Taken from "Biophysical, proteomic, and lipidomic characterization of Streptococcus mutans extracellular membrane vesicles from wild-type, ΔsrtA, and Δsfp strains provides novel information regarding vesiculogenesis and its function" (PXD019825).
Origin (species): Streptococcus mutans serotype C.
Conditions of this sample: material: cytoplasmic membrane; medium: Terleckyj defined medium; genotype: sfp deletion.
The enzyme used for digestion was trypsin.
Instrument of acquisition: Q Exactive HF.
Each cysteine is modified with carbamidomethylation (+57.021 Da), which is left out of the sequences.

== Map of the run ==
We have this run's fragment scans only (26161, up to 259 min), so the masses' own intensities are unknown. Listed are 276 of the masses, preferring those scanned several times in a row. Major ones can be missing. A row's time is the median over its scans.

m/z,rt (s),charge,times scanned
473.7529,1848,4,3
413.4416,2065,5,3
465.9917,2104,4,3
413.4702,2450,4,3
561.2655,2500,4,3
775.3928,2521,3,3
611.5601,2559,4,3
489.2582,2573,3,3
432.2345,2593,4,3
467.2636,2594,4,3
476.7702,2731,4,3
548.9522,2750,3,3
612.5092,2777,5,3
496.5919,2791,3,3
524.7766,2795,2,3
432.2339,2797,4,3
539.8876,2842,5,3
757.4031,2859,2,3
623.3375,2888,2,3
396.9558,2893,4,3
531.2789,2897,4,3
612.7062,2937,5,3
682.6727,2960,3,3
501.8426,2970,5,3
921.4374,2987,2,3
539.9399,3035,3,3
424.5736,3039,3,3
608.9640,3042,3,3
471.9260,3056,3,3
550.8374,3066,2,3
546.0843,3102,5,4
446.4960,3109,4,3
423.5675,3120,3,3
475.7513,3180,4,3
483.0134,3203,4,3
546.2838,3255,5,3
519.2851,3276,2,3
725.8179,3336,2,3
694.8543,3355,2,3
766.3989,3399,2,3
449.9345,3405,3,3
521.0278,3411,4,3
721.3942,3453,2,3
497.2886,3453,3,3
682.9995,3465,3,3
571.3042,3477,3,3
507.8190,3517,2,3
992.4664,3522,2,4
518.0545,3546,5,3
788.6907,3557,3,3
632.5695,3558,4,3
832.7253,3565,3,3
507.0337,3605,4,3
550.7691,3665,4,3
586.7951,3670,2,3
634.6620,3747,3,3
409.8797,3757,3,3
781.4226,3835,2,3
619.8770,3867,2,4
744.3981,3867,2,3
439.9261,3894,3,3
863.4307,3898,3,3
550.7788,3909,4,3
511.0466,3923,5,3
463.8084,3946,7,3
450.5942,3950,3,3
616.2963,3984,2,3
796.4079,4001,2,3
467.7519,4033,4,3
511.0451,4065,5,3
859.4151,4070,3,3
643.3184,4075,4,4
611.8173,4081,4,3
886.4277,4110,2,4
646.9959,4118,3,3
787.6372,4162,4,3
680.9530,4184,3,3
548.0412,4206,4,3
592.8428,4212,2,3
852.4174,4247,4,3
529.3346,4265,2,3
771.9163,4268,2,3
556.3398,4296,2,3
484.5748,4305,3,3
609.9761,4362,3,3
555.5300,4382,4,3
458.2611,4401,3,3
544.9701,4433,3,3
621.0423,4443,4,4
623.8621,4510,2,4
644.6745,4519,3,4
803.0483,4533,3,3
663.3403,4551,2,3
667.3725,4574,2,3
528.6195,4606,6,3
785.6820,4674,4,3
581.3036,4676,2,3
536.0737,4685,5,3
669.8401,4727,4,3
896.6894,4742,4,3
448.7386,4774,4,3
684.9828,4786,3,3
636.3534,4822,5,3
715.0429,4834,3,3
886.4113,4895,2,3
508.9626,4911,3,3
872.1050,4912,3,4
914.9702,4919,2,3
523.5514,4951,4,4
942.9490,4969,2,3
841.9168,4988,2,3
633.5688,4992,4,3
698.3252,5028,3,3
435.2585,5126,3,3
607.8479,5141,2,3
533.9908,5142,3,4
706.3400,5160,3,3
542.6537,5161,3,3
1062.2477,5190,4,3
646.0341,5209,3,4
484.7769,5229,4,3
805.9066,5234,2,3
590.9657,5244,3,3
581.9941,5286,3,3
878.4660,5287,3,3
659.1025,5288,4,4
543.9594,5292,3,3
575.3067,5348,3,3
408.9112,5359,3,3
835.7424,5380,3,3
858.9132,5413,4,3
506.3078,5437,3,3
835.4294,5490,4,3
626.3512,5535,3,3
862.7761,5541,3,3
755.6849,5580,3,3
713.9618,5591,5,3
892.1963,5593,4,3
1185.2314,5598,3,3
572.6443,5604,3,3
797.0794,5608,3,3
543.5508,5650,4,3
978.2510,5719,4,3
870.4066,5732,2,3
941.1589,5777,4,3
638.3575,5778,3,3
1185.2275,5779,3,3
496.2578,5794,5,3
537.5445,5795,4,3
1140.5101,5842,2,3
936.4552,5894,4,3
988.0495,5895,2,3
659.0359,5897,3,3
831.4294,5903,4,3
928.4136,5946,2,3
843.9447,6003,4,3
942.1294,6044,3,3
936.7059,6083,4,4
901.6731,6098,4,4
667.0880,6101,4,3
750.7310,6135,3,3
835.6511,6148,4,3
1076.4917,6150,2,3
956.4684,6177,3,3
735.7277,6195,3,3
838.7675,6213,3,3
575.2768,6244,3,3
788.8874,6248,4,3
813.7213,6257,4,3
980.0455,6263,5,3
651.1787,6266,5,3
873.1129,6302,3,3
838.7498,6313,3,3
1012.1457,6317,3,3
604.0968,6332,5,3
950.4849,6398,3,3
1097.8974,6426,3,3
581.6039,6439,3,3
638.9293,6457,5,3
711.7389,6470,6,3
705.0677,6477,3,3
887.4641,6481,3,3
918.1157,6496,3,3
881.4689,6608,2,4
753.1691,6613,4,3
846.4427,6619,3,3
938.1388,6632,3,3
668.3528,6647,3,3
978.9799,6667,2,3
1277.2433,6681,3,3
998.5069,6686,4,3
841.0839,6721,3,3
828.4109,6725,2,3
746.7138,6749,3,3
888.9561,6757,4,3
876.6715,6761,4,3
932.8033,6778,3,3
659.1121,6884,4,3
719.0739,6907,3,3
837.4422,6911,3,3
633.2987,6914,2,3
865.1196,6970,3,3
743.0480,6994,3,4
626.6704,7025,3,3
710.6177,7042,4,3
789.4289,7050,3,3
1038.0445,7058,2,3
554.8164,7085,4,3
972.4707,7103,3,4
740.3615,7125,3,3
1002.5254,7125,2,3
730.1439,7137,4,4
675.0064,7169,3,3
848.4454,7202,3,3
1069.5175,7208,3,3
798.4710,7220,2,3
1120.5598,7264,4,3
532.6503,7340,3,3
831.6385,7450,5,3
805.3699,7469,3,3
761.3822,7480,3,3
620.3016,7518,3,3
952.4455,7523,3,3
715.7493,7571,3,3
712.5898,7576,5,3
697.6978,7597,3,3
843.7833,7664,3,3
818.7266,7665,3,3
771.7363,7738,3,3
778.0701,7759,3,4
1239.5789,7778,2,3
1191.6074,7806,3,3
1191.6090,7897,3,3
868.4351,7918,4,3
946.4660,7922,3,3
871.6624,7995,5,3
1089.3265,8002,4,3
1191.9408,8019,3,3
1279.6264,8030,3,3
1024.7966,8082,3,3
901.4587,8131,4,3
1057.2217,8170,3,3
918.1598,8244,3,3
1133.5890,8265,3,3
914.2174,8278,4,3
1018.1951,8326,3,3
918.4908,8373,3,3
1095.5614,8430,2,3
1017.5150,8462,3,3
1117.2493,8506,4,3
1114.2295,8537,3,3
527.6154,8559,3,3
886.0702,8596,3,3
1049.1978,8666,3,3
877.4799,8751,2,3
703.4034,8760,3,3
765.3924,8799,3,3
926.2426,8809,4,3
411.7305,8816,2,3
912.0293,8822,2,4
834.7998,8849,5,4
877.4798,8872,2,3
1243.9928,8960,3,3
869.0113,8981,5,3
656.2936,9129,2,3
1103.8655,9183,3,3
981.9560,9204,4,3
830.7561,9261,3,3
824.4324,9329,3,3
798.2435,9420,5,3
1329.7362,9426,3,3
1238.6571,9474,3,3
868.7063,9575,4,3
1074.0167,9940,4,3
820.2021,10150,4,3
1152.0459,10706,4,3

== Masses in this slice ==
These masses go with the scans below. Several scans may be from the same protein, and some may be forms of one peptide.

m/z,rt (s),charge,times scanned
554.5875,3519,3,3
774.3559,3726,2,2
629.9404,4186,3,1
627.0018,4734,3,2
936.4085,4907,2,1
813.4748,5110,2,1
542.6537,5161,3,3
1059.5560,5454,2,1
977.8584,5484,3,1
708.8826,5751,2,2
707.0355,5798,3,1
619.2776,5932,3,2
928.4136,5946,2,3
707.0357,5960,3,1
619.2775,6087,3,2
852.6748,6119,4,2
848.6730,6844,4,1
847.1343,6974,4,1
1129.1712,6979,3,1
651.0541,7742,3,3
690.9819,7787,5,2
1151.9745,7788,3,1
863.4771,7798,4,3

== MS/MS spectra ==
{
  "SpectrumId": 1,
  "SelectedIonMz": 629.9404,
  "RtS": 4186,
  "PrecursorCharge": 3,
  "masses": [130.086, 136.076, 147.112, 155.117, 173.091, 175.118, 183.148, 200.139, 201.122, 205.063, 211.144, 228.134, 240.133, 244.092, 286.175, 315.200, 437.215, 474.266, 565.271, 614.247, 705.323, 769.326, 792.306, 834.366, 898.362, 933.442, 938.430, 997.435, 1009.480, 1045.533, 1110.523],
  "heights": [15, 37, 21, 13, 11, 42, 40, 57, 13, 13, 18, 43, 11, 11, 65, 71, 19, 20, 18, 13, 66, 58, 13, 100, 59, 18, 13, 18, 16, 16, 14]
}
Marked peaks: 175.118 = y1+ +R, 437.215 = y3+ +FD, 565.271 = y4+ +Q, 769.326 = y6+ +GM[+15.9949], 898.362 = y7+ +E, 997.435 = y8+ +V, 205.063 = b2+ +GM[+15.9949], 792.306 = b7+, 705.323 = y6-CH4SO+, 834.366 = y7-CH4SO+, 933.442 = y8-CH4SO+
ID: GM[+15.9949]ETELDVVEGM[+15.9949]QFDR [0.99]

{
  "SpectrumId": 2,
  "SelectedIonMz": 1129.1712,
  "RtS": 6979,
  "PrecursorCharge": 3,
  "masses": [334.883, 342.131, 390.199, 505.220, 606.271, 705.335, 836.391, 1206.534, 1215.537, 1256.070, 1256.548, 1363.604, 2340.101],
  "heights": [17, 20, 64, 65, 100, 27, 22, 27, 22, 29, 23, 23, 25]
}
Marked peaks: 390.199 = y3+ +NEK, 505.220 = y4+ +D, 606.271 = y5+ +T, 705.335 = y6+ +V, 836.391 = y7+ +M, 1215.537 = y10+ +SQ[+0.9840]Y, 1206.534 = y20++, 1256.070 = y21++ +V
ID: GMETELDVVEGMQFDRGYLSQ[+0.9840]YMVTDNEK [0.80] / GMETELDVVEGMQ[+0.9840]FDRGYLSQYMVTDNEK [0.05]
The fragments leave the site open.

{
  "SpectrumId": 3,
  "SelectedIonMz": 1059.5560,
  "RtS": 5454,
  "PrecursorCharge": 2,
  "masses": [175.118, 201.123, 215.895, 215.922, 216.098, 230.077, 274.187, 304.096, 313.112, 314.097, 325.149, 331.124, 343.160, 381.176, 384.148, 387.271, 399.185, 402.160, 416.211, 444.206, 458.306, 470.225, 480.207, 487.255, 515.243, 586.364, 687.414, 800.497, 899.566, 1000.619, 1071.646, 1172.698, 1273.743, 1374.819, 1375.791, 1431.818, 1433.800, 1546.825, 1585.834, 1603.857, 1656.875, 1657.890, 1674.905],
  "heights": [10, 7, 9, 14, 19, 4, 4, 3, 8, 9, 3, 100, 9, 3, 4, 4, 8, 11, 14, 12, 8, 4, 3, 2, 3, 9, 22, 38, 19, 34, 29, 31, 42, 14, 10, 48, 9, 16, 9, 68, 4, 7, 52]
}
Marked peaks: 175.118 = y1+ +R, 274.187 = y2+ +V, 387.271 = y3+ +I, 458.306 = y4+ +A, 586.364 = y5+ +Q, 687.414 = y6+ +T, 800.497 = y7+ +L, 899.566 = y8+ +V, 1000.619 = y9+ +T, 1071.646 = y10+ +A, 1172.698 = y11+ +T, 1273.743 = y12+ +T, 1431.818 = y14+ +GT, 1546.825 = y15+ +D, 1603.857 = y16+ +G, 1674.905 = y17+ +A, 216.098 = b2+ +TN, 331.124 = b3+ +D, 444.206 = b4+ +I, 515.243 = b5+ +A, 1585.834 = y16-H2O+, 1656.875 = y17-H2O+, 1657.890 = y17-NH3+, 313.112 = b3-H2O+, 314.097 = b3-NH3+, 416.211 = a4+, 201.123 = internal TV, 230.077 = internal ND, 343.160 = internal NDI
ID: TNDIAGDGTTTATVLTQAIVR [0.99]

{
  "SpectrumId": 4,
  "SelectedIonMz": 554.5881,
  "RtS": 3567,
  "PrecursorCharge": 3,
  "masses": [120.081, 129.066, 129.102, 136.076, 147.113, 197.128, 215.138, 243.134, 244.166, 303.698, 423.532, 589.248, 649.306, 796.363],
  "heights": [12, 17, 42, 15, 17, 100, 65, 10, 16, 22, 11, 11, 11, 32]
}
Marked peaks: 147.113 = y1+ +K, 796.363 = y7+, 589.248 = y10++ +EDH, 243.134 = b2+ +EI, 129.102 = y1-H2O+, 215.138 = a2+, 129.066 = internal GA, 120.081 = immonium F
ID: EIELEDHFENMGAK [0.90]

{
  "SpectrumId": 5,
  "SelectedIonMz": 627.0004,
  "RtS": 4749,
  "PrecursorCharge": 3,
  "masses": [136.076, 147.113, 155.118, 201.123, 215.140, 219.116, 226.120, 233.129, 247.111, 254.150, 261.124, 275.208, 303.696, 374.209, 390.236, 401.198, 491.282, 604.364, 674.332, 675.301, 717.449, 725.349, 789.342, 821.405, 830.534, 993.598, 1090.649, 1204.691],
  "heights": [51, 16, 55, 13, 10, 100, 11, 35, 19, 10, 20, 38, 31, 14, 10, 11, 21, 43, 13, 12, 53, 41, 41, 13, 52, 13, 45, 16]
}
Marked peaks: 147.113 = y1+ +K, 275.208 = y2+ +K, 390.236 = y3+ +D, 491.282 = y4+ +T, 604.364 = y5+ +I, 717.449 = y6+ +L, 830.534 = y7+ +L, 993.598 = y8+ +Y, 1090.649 = y9+ +P, 1204.691 = y10+ +N, 247.111 = b2+ +M[+15.9949]V, 675.301 = b6+, 789.342 = b7+ +N, 254.150 = b3-CH4SO+, 725.349 = b7-CH4SO+, 219.116 = a2+, 215.140 = internal IT, 233.129 = internal PY-CO, 261.124 = internal PY, 374.209 = internal PYL, 136.076 = immonium Y
ID: M[+15.9949]VADLENPYLLITDKK [0.99]

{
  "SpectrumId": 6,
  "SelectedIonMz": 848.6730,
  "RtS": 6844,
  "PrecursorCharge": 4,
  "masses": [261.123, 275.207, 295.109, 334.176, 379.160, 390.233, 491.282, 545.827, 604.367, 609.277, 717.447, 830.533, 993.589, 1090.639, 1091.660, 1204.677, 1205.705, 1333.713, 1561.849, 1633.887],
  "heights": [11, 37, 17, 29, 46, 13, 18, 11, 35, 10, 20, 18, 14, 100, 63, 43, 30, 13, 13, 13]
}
Against scan 5, the neutral mass is about 1512.68 Da heavier. Shared peaks include that scan's y3+, y4+, y5+, y6+, y7+, y8+, y9+ and y10+.
Marked peaks: 275.207 = y2+ +KK, 390.233 = y3+ +D, 491.282 = y4+ +T, 604.367 = y5+ +I, 717.447 = y6+ +L, 830.533 = y7+ +L, 993.589 = y8+ +Y, 1090.639 = y9+ +P, 545.827 = y9++, 1204.677 = y10+ +N, 1333.713 = y11+ +E, 1561.849 = y13+ +DL, 334.176 = b3+ +GYL, 261.123 = internal PY, 295.109 = internal YM, 379.160 = internal SQY
ID: GYLSQYMVTDNEKMVADLENPYLLITDKK [0.90]

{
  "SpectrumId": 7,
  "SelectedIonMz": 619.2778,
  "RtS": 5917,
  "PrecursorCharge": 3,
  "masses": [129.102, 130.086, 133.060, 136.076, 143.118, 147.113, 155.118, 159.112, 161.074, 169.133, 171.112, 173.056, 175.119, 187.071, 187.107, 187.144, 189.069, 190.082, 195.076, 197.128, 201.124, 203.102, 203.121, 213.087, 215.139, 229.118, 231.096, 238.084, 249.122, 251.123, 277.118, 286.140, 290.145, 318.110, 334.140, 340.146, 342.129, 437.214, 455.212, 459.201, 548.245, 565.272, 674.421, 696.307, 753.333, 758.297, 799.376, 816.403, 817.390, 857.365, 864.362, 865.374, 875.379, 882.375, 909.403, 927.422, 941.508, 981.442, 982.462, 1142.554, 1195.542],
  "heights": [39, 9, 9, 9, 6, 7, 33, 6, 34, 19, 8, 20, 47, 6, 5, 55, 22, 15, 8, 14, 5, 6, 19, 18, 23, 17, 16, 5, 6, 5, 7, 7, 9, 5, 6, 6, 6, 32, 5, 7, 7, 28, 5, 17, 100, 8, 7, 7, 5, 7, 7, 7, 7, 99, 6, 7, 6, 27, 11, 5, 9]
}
Compared with scan 1, the neutral mass is about 31.99 Da lighter. Shared peaks include that scan's y1+, y3+ and y4+.
Marked peaks: 175.119 = y1+ +R, 290.145 = y2+ +D, 437.214 = y3+ +F, 565.272 = y4+ +Q, 696.307 = y5+ +M, 753.333 = y6+ +G, 882.375 = y7+ +E, 981.442 = y8+ +V, 1195.542 = y10+ +DV, 189.069 = b2+ +GM, 318.110 = b3+ +E, 875.379 = b8+, 548.245 = y4-NH3+, 340.146 = y5-NH3++, 864.362 = y7-H2O+, 758.297 = b7-H2O+, 857.365 = b8-H2O+, 161.074 = a2+, 187.071 = internal EG, 201.124 = internal LD-CO, 203.102 = internal ET-CO, 213.087 = internal ET-H2O, 229.118 = internal LD, 231.096 = internal ET, 286.140 = internal VEG
ID: GMETELDVVEGMQFDR [0.99]

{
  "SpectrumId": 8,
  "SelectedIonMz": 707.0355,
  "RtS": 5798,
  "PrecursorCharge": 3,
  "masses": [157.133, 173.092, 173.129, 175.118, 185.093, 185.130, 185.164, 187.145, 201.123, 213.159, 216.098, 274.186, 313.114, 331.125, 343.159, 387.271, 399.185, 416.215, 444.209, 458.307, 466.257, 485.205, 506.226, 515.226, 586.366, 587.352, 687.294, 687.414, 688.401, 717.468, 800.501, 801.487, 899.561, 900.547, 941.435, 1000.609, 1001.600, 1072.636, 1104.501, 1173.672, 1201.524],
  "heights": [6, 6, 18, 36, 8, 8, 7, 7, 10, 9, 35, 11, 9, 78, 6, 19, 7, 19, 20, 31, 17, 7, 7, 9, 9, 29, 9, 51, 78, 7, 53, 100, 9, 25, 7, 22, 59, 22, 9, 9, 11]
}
Against scan 3, the neutral mass is about 0.99 Da heavier. Shared peaks include that scan's b2+, b3+, b4+, y1+, y2+, y3+ and y4+. Shifted by that mass: scan 3's y5+ to 587.352, y6+ to 688.401, y7+ to 801.487, y8+ to 900.547, y9+ to 1001.600.
Marked peaks: 175.118 = y1+ +R, 274.186 = y2+ +V, 387.271 = y3+ +I, 458.307 = y4+ +A, 587.352 = y5+ +Q[+0.9840], 688.401 = y6+ +T, 801.487 = y7+ +L, 900.547 = y8+ +V, 1001.600 = y9+ +T, 1072.636 = y10+ +A, 1173.672 = y11+ +T, 216.098 = b2+ +TN, 331.125 = b3+ +D, 444.209 = b4+ +I, 687.294 = b7+ +AGD, 313.114 = b3-H2O+, 1201.524 = b13-H2O+, 416.215 = a4+, 157.133 = internal IA-CO, 173.092 = internal TA, 173.129 = internal TV-CO, 185.130 = internal IA, 185.164 = internal VL-CO, 201.123 = internal TV, 213.159 = internal VL, 343.159 = internal NDI
ID: TNDIAGDGTTTATVLTQ[+0.9840]AIVR [0.95]

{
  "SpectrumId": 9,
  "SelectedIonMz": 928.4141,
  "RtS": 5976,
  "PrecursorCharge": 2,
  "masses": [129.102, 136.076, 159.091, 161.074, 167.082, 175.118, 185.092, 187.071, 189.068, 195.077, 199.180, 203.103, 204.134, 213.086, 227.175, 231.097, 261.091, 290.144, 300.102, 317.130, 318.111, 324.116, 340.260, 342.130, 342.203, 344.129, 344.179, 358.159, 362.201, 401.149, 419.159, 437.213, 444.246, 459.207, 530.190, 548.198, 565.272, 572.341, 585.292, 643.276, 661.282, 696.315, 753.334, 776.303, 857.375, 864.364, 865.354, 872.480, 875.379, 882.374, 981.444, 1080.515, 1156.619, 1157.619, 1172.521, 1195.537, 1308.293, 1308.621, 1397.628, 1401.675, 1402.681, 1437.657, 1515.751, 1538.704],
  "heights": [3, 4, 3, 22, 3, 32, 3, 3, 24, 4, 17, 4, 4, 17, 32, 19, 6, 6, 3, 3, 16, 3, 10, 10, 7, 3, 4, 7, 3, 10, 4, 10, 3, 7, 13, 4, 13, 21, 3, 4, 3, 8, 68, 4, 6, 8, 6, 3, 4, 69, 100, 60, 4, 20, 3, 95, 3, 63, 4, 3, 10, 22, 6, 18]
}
Same neutral mass as scan 7, at another charge. Shared peaks include scan 7's y2+, y3+, y4+, y5+, y6+, y7+, y8+ and y10+.
Marked peaks: 175.118 = y1+ +R, 290.144 = y2+ +D, 437.213 = y3+ +F, 565.272 = y4+ +Q, 696.315 = y5+ +M, 753.334 = y6+ +G, 882.374 = y7+ +E, 981.444 = y8+ +V, 1080.515 = y9+ +V, 1195.537 = y10+ +D, 1308.621 = y11+ +L, 1437.657 = y12+ +E, 1538.704 = y13+ +T, 189.068 = b2+ +GM, 318.111 = b3+ +E, 419.159 = b4+ +T, 548.198 = b5+ +E, 661.282 = b6+ +L, 776.303 = b7+ +D, 875.379 = b8+ +V, 864.364 = y7-H2O+, 865.354 = y7-NH3+, 300.102 = b3-H2O+, 401.149 = b4-H2O+, 530.190 = b5-H2O+, 643.276 = b6-H2O+, 857.375 = b8-H2O+, 161.074 = a2+, 187.071 = internal EG, 203.103 = internal ET-CO, 213.086 = internal ET-H2O, 231.097 = internal ET, 261.091 = internal ME, 344.179 = internal TEL, 358.159 = internal ELD, 459.207 = internal TELD
ID: GMETELDVVEGMQFDR [0.99]

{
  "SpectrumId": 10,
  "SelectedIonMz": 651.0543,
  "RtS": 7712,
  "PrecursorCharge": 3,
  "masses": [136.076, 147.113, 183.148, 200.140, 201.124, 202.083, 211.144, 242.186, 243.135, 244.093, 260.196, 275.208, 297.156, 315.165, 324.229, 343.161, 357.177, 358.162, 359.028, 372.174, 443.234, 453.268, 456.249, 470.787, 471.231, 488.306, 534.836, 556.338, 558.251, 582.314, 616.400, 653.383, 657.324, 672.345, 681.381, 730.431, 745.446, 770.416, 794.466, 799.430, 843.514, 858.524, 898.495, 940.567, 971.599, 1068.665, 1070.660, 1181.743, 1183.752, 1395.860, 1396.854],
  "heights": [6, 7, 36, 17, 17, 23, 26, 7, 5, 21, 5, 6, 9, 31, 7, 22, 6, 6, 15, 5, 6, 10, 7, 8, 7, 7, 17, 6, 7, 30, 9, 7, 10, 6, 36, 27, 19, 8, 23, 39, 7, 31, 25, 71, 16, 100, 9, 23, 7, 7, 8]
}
Marked peaks: -
ID: unidentified

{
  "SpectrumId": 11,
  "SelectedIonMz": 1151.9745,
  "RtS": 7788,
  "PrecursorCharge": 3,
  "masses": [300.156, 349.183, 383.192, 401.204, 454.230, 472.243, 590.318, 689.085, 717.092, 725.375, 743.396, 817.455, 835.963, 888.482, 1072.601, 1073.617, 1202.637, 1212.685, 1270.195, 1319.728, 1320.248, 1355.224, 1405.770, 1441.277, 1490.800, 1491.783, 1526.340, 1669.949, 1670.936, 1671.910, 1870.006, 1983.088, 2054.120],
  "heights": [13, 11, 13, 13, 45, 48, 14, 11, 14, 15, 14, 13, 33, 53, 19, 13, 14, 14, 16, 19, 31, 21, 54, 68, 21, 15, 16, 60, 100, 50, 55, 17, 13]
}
Marked peaks: 349.183 = y3+ +SSR, 590.318 = y6+ +AAV, 817.455 = y8+ +QV, 888.482 = y9+ +A, 1072.601 = y11+ +AI, 1669.949 = y17+, 1870.006 = y19+ +AQ[+0.9840], 1983.088 = y20+ +I, 2054.120 = y21+ +A, 1212.685 = y24++ +ELK, 1270.195 = y25++ +D, 1319.728 = y26++ +V, 1355.224 = y27++ +A, 1405.770 = y28++ +T, 1441.277 = y29++ +A, 1490.800 = y30++ +V, 1526.340 = y31++ +A, 300.156 = b3+ +GIE, 401.204 = b4+ +T, 472.243 = b5+ +A, 743.396 = b8+ +VAT, 383.192 = b4-H2O+, 454.230 = b5-H2O+, 725.375 = b8-H2O+
ID: GIETAVATAVDELKAIAQ[+0.9840]PVSGKEAIAQVAAVSSR at M+2 [0.90]

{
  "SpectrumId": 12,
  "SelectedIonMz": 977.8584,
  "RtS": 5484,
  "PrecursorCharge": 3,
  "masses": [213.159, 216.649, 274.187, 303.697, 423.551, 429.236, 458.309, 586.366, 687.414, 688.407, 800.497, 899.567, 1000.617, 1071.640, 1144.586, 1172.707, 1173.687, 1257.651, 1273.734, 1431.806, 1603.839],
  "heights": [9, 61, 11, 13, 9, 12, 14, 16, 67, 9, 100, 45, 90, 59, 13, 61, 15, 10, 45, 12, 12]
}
Against scan 3, this peptide measures about 813.46 Da heavier. The peaks in common include that scan's y7+, y8+, y9+, y10+, y11+, y12+, y14+ and y16+. Moved by the same mass: scan 3's b3+ to 1144.586 (b11+ here), b4+ to 1257.651 (b12+ here).
Marked peaks: 274.187 = y2+ +VR, 458.309 = y4+ +AI, 586.366 = y5+ +Q, 687.414 = y6+ +T, 800.497 = y7+ +L, 899.567 = y8+ +V, 1000.617 = y9+ +T, 1071.640 = y10+ +A, 1172.707 = y11+ +T, 1273.734 = y12+ +T, 1431.806 = y14+ +GT, 1603.839 = y16+ +GD, 213.159 = b2+ +LV, 429.236 = b4+ +SE, 1144.586 = b11+, 1257.651 = b12+ +I
ID: LVSEVASKTNDIAGDGTTTATVLTQAIVR [0.99]

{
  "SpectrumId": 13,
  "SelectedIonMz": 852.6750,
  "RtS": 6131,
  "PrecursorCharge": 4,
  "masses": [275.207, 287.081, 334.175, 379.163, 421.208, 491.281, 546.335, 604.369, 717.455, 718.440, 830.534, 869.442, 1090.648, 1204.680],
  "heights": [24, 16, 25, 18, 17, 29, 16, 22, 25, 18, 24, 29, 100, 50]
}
Marked peaks: 275.207 = y2+ +KK, 491.281 = y4+ +TD, 604.369 = y5+ +I, 717.455 = y6+ +L, 830.534 = y7+ +L, 1090.648 = y9+ +PY, 1204.680 = y10+ +N, 334.175 = b3+ +GYL, 421.208 = b4+ +S, 379.163 = internal SQY
ID: GYLSQYM[+15.9949]VTDNEKMVADLENPYLLITDKK [0.45] / GYLSQYMVTDNEKM[+15.9949]VADLENPYLLITDKK [0.45]
The fragments leave the site open.

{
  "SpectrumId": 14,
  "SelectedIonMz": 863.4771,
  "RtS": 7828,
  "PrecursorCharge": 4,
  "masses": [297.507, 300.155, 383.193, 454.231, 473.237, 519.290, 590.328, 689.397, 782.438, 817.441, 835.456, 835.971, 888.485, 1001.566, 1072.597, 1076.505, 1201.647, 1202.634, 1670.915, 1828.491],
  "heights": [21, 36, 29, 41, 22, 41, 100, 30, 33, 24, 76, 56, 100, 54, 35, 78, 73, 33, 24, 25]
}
Marked peaks: 519.290 = y5+, 590.328 = y6+ +A, 689.397 = y7+ +V, 817.441 = y8+ +Q, 888.485 = y9+ +A, 1001.566 = y10+ +I, 1072.597 = y11+ +A, 1201.647 = y12+ +E, 835.456 = y17++, 300.155 = b3+ +GIE, 383.193 = b4-H2O+, 454.231 = b5-H2O+
ID: GIETAVATAVDELKAIAQPVSGKEAIAQVAAVSSR [0.90]

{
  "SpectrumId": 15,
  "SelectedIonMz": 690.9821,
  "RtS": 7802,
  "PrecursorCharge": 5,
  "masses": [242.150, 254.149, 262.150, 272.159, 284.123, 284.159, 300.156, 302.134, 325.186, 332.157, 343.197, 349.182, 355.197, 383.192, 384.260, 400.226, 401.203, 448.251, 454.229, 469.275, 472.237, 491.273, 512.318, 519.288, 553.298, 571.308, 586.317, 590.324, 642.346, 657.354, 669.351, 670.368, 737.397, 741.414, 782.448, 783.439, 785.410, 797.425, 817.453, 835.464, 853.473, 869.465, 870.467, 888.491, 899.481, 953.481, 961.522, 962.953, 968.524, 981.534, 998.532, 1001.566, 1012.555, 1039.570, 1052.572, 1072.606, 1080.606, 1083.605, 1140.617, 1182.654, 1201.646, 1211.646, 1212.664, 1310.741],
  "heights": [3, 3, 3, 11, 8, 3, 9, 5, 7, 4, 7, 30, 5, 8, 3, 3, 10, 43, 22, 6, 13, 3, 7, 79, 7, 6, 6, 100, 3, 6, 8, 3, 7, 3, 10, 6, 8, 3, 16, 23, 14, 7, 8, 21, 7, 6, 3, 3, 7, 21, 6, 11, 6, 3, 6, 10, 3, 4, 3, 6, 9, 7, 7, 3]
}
Same neutral mass as scan 14, in a different charge state and at about the same time. Shared peaks include scan 14's y5+, y6+, y8+, y9+, y10+, y11+, y12+ and y17++.
Marked peaks: 262.150 = y2+ +SR, 349.182 = y3+ +S, 448.251 = y4+ +V, 519.288 = y5+ +A, 590.324 = y6+ +A, 817.453 = y8+ +QV, 888.491 = y9+ +A, 1001.566 = y10+ +I, 1072.606 = y11+ +A, 1201.646 = y12+ +E, 737.397 = y15++ +SGK, 835.464 = y17++ +PV, 899.481 = y18++ +Q, 300.156 = b3+ +GIE, 401.203 = b4+ +T, 472.237 = b5+ +A, 571.308 = b6+ +V, 642.346 = b7+ +A, 332.157 = y3-NH3+, 400.226 = y8-H2O++, 870.467 = y9-H2O+, 383.192 = b4-H2O+, 454.229 = b5-H2O+, 553.298 = b6-H2O+, 1052.572 = b22-H2O++, 272.159 = a3+, 242.150 = internal AVA, 284.123 = internal ETA-H2O, 284.159 = internal PVS, 302.134 = internal ETA, 325.186 = internal QPV, 343.197 = internal TAVA, 384.260 = internal KAIA, 469.275 = internal PVSGK
ID: GIETAVATAVDELKAIAQPVSGKEAIAQVAAVSSR [0.99]

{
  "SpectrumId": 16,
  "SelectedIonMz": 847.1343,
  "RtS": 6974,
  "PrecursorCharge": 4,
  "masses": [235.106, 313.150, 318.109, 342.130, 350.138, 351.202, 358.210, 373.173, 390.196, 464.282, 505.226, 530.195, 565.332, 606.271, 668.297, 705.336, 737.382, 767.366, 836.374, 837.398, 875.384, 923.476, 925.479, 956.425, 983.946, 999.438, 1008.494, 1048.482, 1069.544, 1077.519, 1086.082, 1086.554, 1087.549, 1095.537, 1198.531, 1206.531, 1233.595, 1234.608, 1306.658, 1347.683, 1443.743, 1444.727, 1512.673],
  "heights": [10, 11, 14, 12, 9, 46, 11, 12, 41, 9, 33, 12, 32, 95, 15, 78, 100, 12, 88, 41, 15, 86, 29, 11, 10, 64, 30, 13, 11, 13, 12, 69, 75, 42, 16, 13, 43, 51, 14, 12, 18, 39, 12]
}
Marked peaks: 390.196 = y3+ +NEK, 505.226 = y4+ +D, 606.271 = y5+ +T, 705.336 = y6+ +V, 836.374 = y7+ +M, 999.438 = y8+ +Y, 837.398 = y21+++, 318.109 = b3+ +GME, 875.384 = b8+, 373.173 = y3-NH3+, 530.195 = b5-H2O+, 956.425 = b9-H2O+
ID: GMETELDVVEGMQFDRGYLSQYMVTDNEK at M+1 [0.75] / GMETELDVVEGMQFDRGYLSQ[+0.9840]YMVTDNEK [0.10]
A deamidated peptide is hard to tell from a heavier isotope of the unmodified one.

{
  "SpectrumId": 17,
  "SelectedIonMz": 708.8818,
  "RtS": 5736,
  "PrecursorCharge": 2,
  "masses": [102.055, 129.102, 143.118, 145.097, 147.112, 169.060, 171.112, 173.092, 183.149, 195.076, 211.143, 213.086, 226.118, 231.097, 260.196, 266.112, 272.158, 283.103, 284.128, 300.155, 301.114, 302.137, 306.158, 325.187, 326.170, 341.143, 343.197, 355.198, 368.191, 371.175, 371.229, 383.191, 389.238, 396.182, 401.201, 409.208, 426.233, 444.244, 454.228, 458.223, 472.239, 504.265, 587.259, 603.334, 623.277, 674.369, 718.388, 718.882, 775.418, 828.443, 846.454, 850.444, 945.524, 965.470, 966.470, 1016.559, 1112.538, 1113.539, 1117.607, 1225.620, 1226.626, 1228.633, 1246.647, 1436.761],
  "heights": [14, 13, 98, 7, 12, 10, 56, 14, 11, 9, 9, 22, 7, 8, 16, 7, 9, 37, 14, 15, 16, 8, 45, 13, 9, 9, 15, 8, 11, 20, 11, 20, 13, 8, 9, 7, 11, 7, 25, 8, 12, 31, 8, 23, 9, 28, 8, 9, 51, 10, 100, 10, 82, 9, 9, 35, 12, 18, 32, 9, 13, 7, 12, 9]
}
Against scan 15, this peptide measures about 2034.13 Da lighter. The peaks in common include that scan's b3+, b4+ and b5+.
Marked peaks: 147.112 = y1+ +K, 260.196 = y2+ +L, 389.238 = y3+ +E, 504.265 = y4+ +D, 603.334 = y5+ +V, 674.369 = y6+ +A, 775.418 = y7+ +T, 846.454 = y8+ +A, 945.524 = y9+ +V, 1016.559 = y10+ +A, 1117.607 = y11+ +T, 1246.647 = y12+ +E, 171.112 = b2+ +GI, 300.155 = b3+ +E, 401.201 = b4+ +T, 472.239 = b5+ +A, 129.102 = y1-H2O+, 371.229 = y3-H2O+, 828.443 = y8-H2O+, 1228.633 = y12-H2O+, 383.191 = b4-H2O+, 454.228 = b5-H2O+, 143.118 = a2+, 272.158 = a3+, 444.244 = a5+, 145.097 = internal TA-CO, 173.092 = internal TA, 213.086 = internal ET-H2O, 231.097 = internal ET, 343.197 = internal TAVA, 102.055 = immonium E
ID: GIETAVATAVDELK [0.99]

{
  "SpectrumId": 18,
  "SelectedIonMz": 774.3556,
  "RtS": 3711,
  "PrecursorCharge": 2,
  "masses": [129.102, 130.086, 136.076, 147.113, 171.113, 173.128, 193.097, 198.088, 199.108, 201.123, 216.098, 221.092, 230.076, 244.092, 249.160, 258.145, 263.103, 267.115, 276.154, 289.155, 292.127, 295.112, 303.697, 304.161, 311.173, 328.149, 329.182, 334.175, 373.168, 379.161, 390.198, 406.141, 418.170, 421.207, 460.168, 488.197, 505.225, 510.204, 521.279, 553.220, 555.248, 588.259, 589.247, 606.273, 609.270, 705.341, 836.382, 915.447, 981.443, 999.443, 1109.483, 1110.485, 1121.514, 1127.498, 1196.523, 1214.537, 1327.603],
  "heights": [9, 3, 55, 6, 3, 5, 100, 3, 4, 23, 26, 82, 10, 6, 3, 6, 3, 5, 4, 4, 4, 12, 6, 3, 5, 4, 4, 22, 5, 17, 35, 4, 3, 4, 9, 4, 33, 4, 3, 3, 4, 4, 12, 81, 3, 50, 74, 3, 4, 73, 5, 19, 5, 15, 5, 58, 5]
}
Marked peaks: 147.113 = y1+ +K, 276.154 = y2+ +E, 390.198 = y3+ +N, 505.225 = y4+ +D, 606.273 = y5+ +T, 705.341 = y6+ +V, 836.382 = y7+ +M, 999.443 = y8+ +Y, 1127.498 = y9+ +Q, 1214.537 = y10+ +S, 1327.603 = y11+ +L, 221.092 = b2+ +GY, 334.175 = b3+ +L, 421.207 = b4+ +S, 129.102 = y1-H2O+, 130.086 = y1-NH3+, 258.145 = y2-H2O+, 373.168 = y3-NH3+, 488.197 = y4-NH3+, 588.259 = y5-H2O+, 589.247 = y5-NH3+, 981.443 = y8-H2O+, 1109.483 = y9-H2O+, 1110.485 = y9-NH3+, 555.248 = y9-H2O++, 1196.523 = y10-H2O+, 193.097 = a2+, 173.128 = internal LS-CO, 198.088 = internal SQ-H2O, 201.123 = internal LS, 216.098 = internal SQ, 230.076 = internal DN, 244.092 = internal NE, 267.115 = internal YM-CO, 292.127 = internal QY, 295.112 = internal YM, 311.173 = internal LSQ-H2O, 329.182 = internal LSQ, 379.161 = internal SQY, 460.168 = internal TDNE, 510.204 = internal SQYM, 136.076 = immonium Y
ID: GYLSQYMVTDNEK [0.99]

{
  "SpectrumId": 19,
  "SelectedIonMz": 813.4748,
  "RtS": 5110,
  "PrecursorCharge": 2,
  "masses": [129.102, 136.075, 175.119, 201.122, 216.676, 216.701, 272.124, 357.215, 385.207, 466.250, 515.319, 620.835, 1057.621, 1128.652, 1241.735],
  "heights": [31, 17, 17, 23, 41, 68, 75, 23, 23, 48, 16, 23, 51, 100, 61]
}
Marked peaks: 515.319 = y5+, 1057.621 = y10+, 1128.652 = y11+ +A, 1241.735 = y12+ +L, 272.124 = b3+ +GVD, 385.207 = b4+ +I, 129.102 = a2+, 357.215 = a4+, 201.122 = internal TV
ID: GVDILADTVKVTLGPK [0.90]

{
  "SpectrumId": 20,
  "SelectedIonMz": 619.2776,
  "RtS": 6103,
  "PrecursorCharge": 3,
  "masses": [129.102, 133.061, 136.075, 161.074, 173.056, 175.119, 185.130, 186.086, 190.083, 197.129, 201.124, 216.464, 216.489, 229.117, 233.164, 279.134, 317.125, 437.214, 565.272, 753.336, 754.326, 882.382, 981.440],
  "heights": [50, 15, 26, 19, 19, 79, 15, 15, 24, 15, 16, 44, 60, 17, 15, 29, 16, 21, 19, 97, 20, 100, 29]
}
The same precursor as scan 7, but 3 min later. The peaks in common include that scan's y1+, y3+, y4+, y6+, y7+ and y8+.
Marked peaks: 175.119 = y1+ +R, 437.214 = y3+ +FD, 565.272 = y4+ +Q, 753.336 = y6+ +GM, 882.382 = y7+ +E, 981.440 = y8+ +V, 161.074 = a2+, 201.124 = internal LD-CO, 229.117 = internal LD, 317.125 = internal GMQ
ID: GMETELDVVEGMQFDR [0.90]

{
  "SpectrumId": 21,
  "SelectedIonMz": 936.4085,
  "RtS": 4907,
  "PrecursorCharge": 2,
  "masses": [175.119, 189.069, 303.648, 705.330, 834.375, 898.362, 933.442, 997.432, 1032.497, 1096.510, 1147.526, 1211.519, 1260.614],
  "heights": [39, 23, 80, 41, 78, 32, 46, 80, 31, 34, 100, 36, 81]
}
Compared with scan 1, this peptide measures about 16.00 Da lighter. Shared peaks include that scan's y1+, y7+ and y8+. Moved by the same mass: scan 1's b2+ to 189.069.
Marked peaks: 175.119 = y1+ +R, 898.362 = y7+, 997.432 = y8+ +V, 1096.510 = y9+ +V, 1211.519 = y10+ +D, 189.069 = b2+ +GM, 705.330 = y6-CH4SO+, 834.375 = y7-CH4SO+, 933.442 = y8-CH4SO+, 1147.526 = y10-CH4SO+, 1260.614 = y11-CH4SO+
ID: GMETELDVVEGM[+15.9949]QFDR [0.90]

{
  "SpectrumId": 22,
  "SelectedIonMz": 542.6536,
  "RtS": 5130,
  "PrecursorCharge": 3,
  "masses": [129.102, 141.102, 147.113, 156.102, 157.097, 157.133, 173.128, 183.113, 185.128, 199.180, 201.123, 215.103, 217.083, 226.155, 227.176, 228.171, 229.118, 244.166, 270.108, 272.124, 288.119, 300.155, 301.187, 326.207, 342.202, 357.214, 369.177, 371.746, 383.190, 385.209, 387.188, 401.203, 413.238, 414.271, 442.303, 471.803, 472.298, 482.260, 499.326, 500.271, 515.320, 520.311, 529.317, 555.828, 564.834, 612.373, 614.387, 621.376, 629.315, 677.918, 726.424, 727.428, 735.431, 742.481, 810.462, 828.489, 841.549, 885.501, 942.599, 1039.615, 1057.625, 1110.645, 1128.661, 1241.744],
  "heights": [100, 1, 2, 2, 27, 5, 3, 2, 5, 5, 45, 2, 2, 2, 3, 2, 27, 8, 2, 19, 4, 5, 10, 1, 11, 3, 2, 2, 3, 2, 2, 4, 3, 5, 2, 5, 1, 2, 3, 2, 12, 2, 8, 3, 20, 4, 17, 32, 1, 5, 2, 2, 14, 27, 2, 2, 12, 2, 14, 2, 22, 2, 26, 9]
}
Same neutral mass as scan 19, at another charge and at about the same time. Shared peaks include that scan's b3+, b4+, y5+, y10+, y11+ and y12+.
Marked peaks: 147.113 = y1+ +K, 244.166 = y2+ +P, 301.187 = y3+ +G, 414.271 = y4+ +L, 515.320 = y5+ +T, 614.387 = y6+ +V, 742.481 = y7+ +K, 371.746 = y7++, 841.549 = y8+ +V, 942.599 = y9+ +T, 471.803 = y9++, 1057.625 = y10+ +D, 529.317 = y10++, 1128.661 = y11+ +A, 564.834 = y11++, 1241.744 = y12+ +L, 621.376 = y12++, 677.918 = y13++ +I, 735.431 = y14++ +D, 157.097 = b2+ +GV, 272.124 = b3+ +D, 385.209 = b4+ +I, 226.155 = y2-H2O+, 1039.615 = y10-H2O+, 520.311 = y10-H2O++, 1110.645 = y11-H2O+, 555.828 = y11-H2O++, 612.373 = y12-H2O++, 726.424 = y14-H2O++, 129.102 = a2+, 357.214 = a4+, 157.133 = internal LA-CO, 173.128 = internal TV-CO, 183.113 = internal TV-H2O, 185.128 = internal LA, 199.180 = internal IL-CO, 201.123 = internal TV, 215.103 = internal VD, 217.083 = internal DT, 227.176 = internal IL, 228.171 = internal VK, 229.118 = internal DI, 270.108 = internal ADT-H2O, 288.119 = internal ADT, 300.155 = internal LAD, 342.202 = internal DIL, 387.188 = internal ADTV, 401.203 = internal LADT, 413.238 = internal DILA, 442.303 = internal KVTL
ID: GVDILADTVKVTLGPK [0.99]

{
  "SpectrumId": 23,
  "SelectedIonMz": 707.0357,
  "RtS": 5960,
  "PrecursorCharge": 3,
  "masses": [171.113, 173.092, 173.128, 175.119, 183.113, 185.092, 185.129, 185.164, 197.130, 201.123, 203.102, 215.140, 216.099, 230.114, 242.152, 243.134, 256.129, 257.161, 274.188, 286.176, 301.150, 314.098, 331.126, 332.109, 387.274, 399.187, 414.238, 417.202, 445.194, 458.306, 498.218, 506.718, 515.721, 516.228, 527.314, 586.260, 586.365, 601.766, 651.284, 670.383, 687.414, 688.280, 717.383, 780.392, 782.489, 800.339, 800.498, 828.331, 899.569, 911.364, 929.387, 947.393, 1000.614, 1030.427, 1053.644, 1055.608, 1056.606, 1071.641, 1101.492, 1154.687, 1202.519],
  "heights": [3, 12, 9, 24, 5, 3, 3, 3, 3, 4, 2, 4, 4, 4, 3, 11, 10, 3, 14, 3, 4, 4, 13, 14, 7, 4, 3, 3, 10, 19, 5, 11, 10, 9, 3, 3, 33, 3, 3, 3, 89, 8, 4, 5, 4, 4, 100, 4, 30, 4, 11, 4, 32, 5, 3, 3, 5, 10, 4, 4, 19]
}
Same precursor as scan 8, but 3 min later. A modification may sit on another residue here, which would move the fragments between the two sites. Recurring here: that scan's y1+, y2+, y3+ and y4+.
Marked peaks: 175.119 = y1+ +R, 274.188 = y2+ +V, 387.274 = y3+ +I, 458.306 = y4+ +A, 586.365 = y5+ +Q, 687.414 = y6+ +T, 800.498 = y7+ +L, 899.569 = y8+ +V, 1000.614 = y9+ +T, 1071.641 = y10+ +A, 332.109 = b3+ +TN[+0.9840]D, 445.194 = b4+ +I, 516.228 = b5+ +A, 688.280 = b7+ +GD, 947.393 = b10+ +GTT, 257.161 = y2-NH3+, 670.383 = y6-NH3+, 782.489 = y7-H2O+, 1053.644 = y10-H2O+, 1154.687 = y11-H2O+, 314.098 = b3-H2O+, 498.218 = b5-H2O+, 828.331 = b9-H2O+, 929.387 = b10-H2O+, 1030.427 = b11-H2O+, 1202.519 = b13-H2O+, 173.092 = internal TA, 173.128 = internal TV-CO, 183.113 = internal TV-H2O, 185.092 = internal TT-H2O, 185.129 = internal IA, 197.130 = internal LT-H2O, 201.123 = internal TV, 203.102 = internal TT, 215.140 = internal LT, 230.114 = internal TQ, 242.152 = internal IAG, 301.150 = internal TQA, 331.126 = internal GDGT, 414.238 = internal LTQA
ID: TN[+0.9840]DIAGDGTTTATVLTQAIVR [0.85]

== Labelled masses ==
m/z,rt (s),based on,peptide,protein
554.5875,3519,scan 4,EIELEDHFENMGAK,groEL
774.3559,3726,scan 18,GYLSQYMVTDNEK,groEL
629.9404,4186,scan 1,GM[+15.9949]ETELDVVEGM[+15.9949]QFDR,groEL
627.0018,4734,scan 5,M[+15.9949]VADLENPYLLITDKK,groEL
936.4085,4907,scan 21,GMETELDVVEGM[+15.9949]QFDR,groEL
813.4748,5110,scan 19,GVDILADTVKVTLGPK,groEL
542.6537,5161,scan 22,GVDILADTVKVTLGPK,groEL
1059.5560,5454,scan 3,TNDIAGDGTTTATVLTQAIVR,groEL
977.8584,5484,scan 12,LVSEVASKTNDIAGDGTTTATVLTQAIVR,groEL
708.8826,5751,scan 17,GIETAVATAVDELK,groEL
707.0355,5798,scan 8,TNDIAGDGTTTATVLTQ[+0.9840]AIVR,groEL
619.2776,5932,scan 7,GMETELDVVEGMQFDR,groEL
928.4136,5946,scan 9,GMETELDVVEGMQFDR,groEL
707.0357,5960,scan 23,TN[+0.9840]DIAGDGTTTATVLTQAIVR,groEL
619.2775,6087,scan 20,GMETELDVVEGMQFDR,groEL
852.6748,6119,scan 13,GYLSQYM[+15.9949]VTDNEKMVADLENPYLLITDKK (site uncertain),groEL
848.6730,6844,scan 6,GYLSQYMVTDNEKMVADLENPYLLITDKK,groEL
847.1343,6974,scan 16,GMETELDVVEGMQFDRGYLSQYMVTDNEK at M+1 (uncertain),groEL
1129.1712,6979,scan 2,GMETELDVVEGMQFDRGYLSQ[+0.9840]YMVTDNEK (site uncertain),groEL
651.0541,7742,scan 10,unassigned,-
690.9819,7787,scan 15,GIETAVATAVDELKAIAQPVSGKEAIAQVAAVSSR,groEL
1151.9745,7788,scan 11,GIETAVATAVDELKAIAQ[+0.9840]PVSGKEAIAQVAAVSSR at M+2,groEL
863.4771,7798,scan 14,GIETAVATAVDELKAIAQPVSGKEAIAQVAAVSSR,groEL

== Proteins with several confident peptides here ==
- Scans 1, 2, 3, 4, 5, 6, 7, 8, 9, 11, 12, 13, 14, 15, 16, 17, 18, 19, 20, 21, 22 and 23: 11 peptides of Chaperonin GroEL (groEL, Q8CWW6). These scans cover residues 18-33, 58-100, 118-152 and 180-224 of its 542 residues.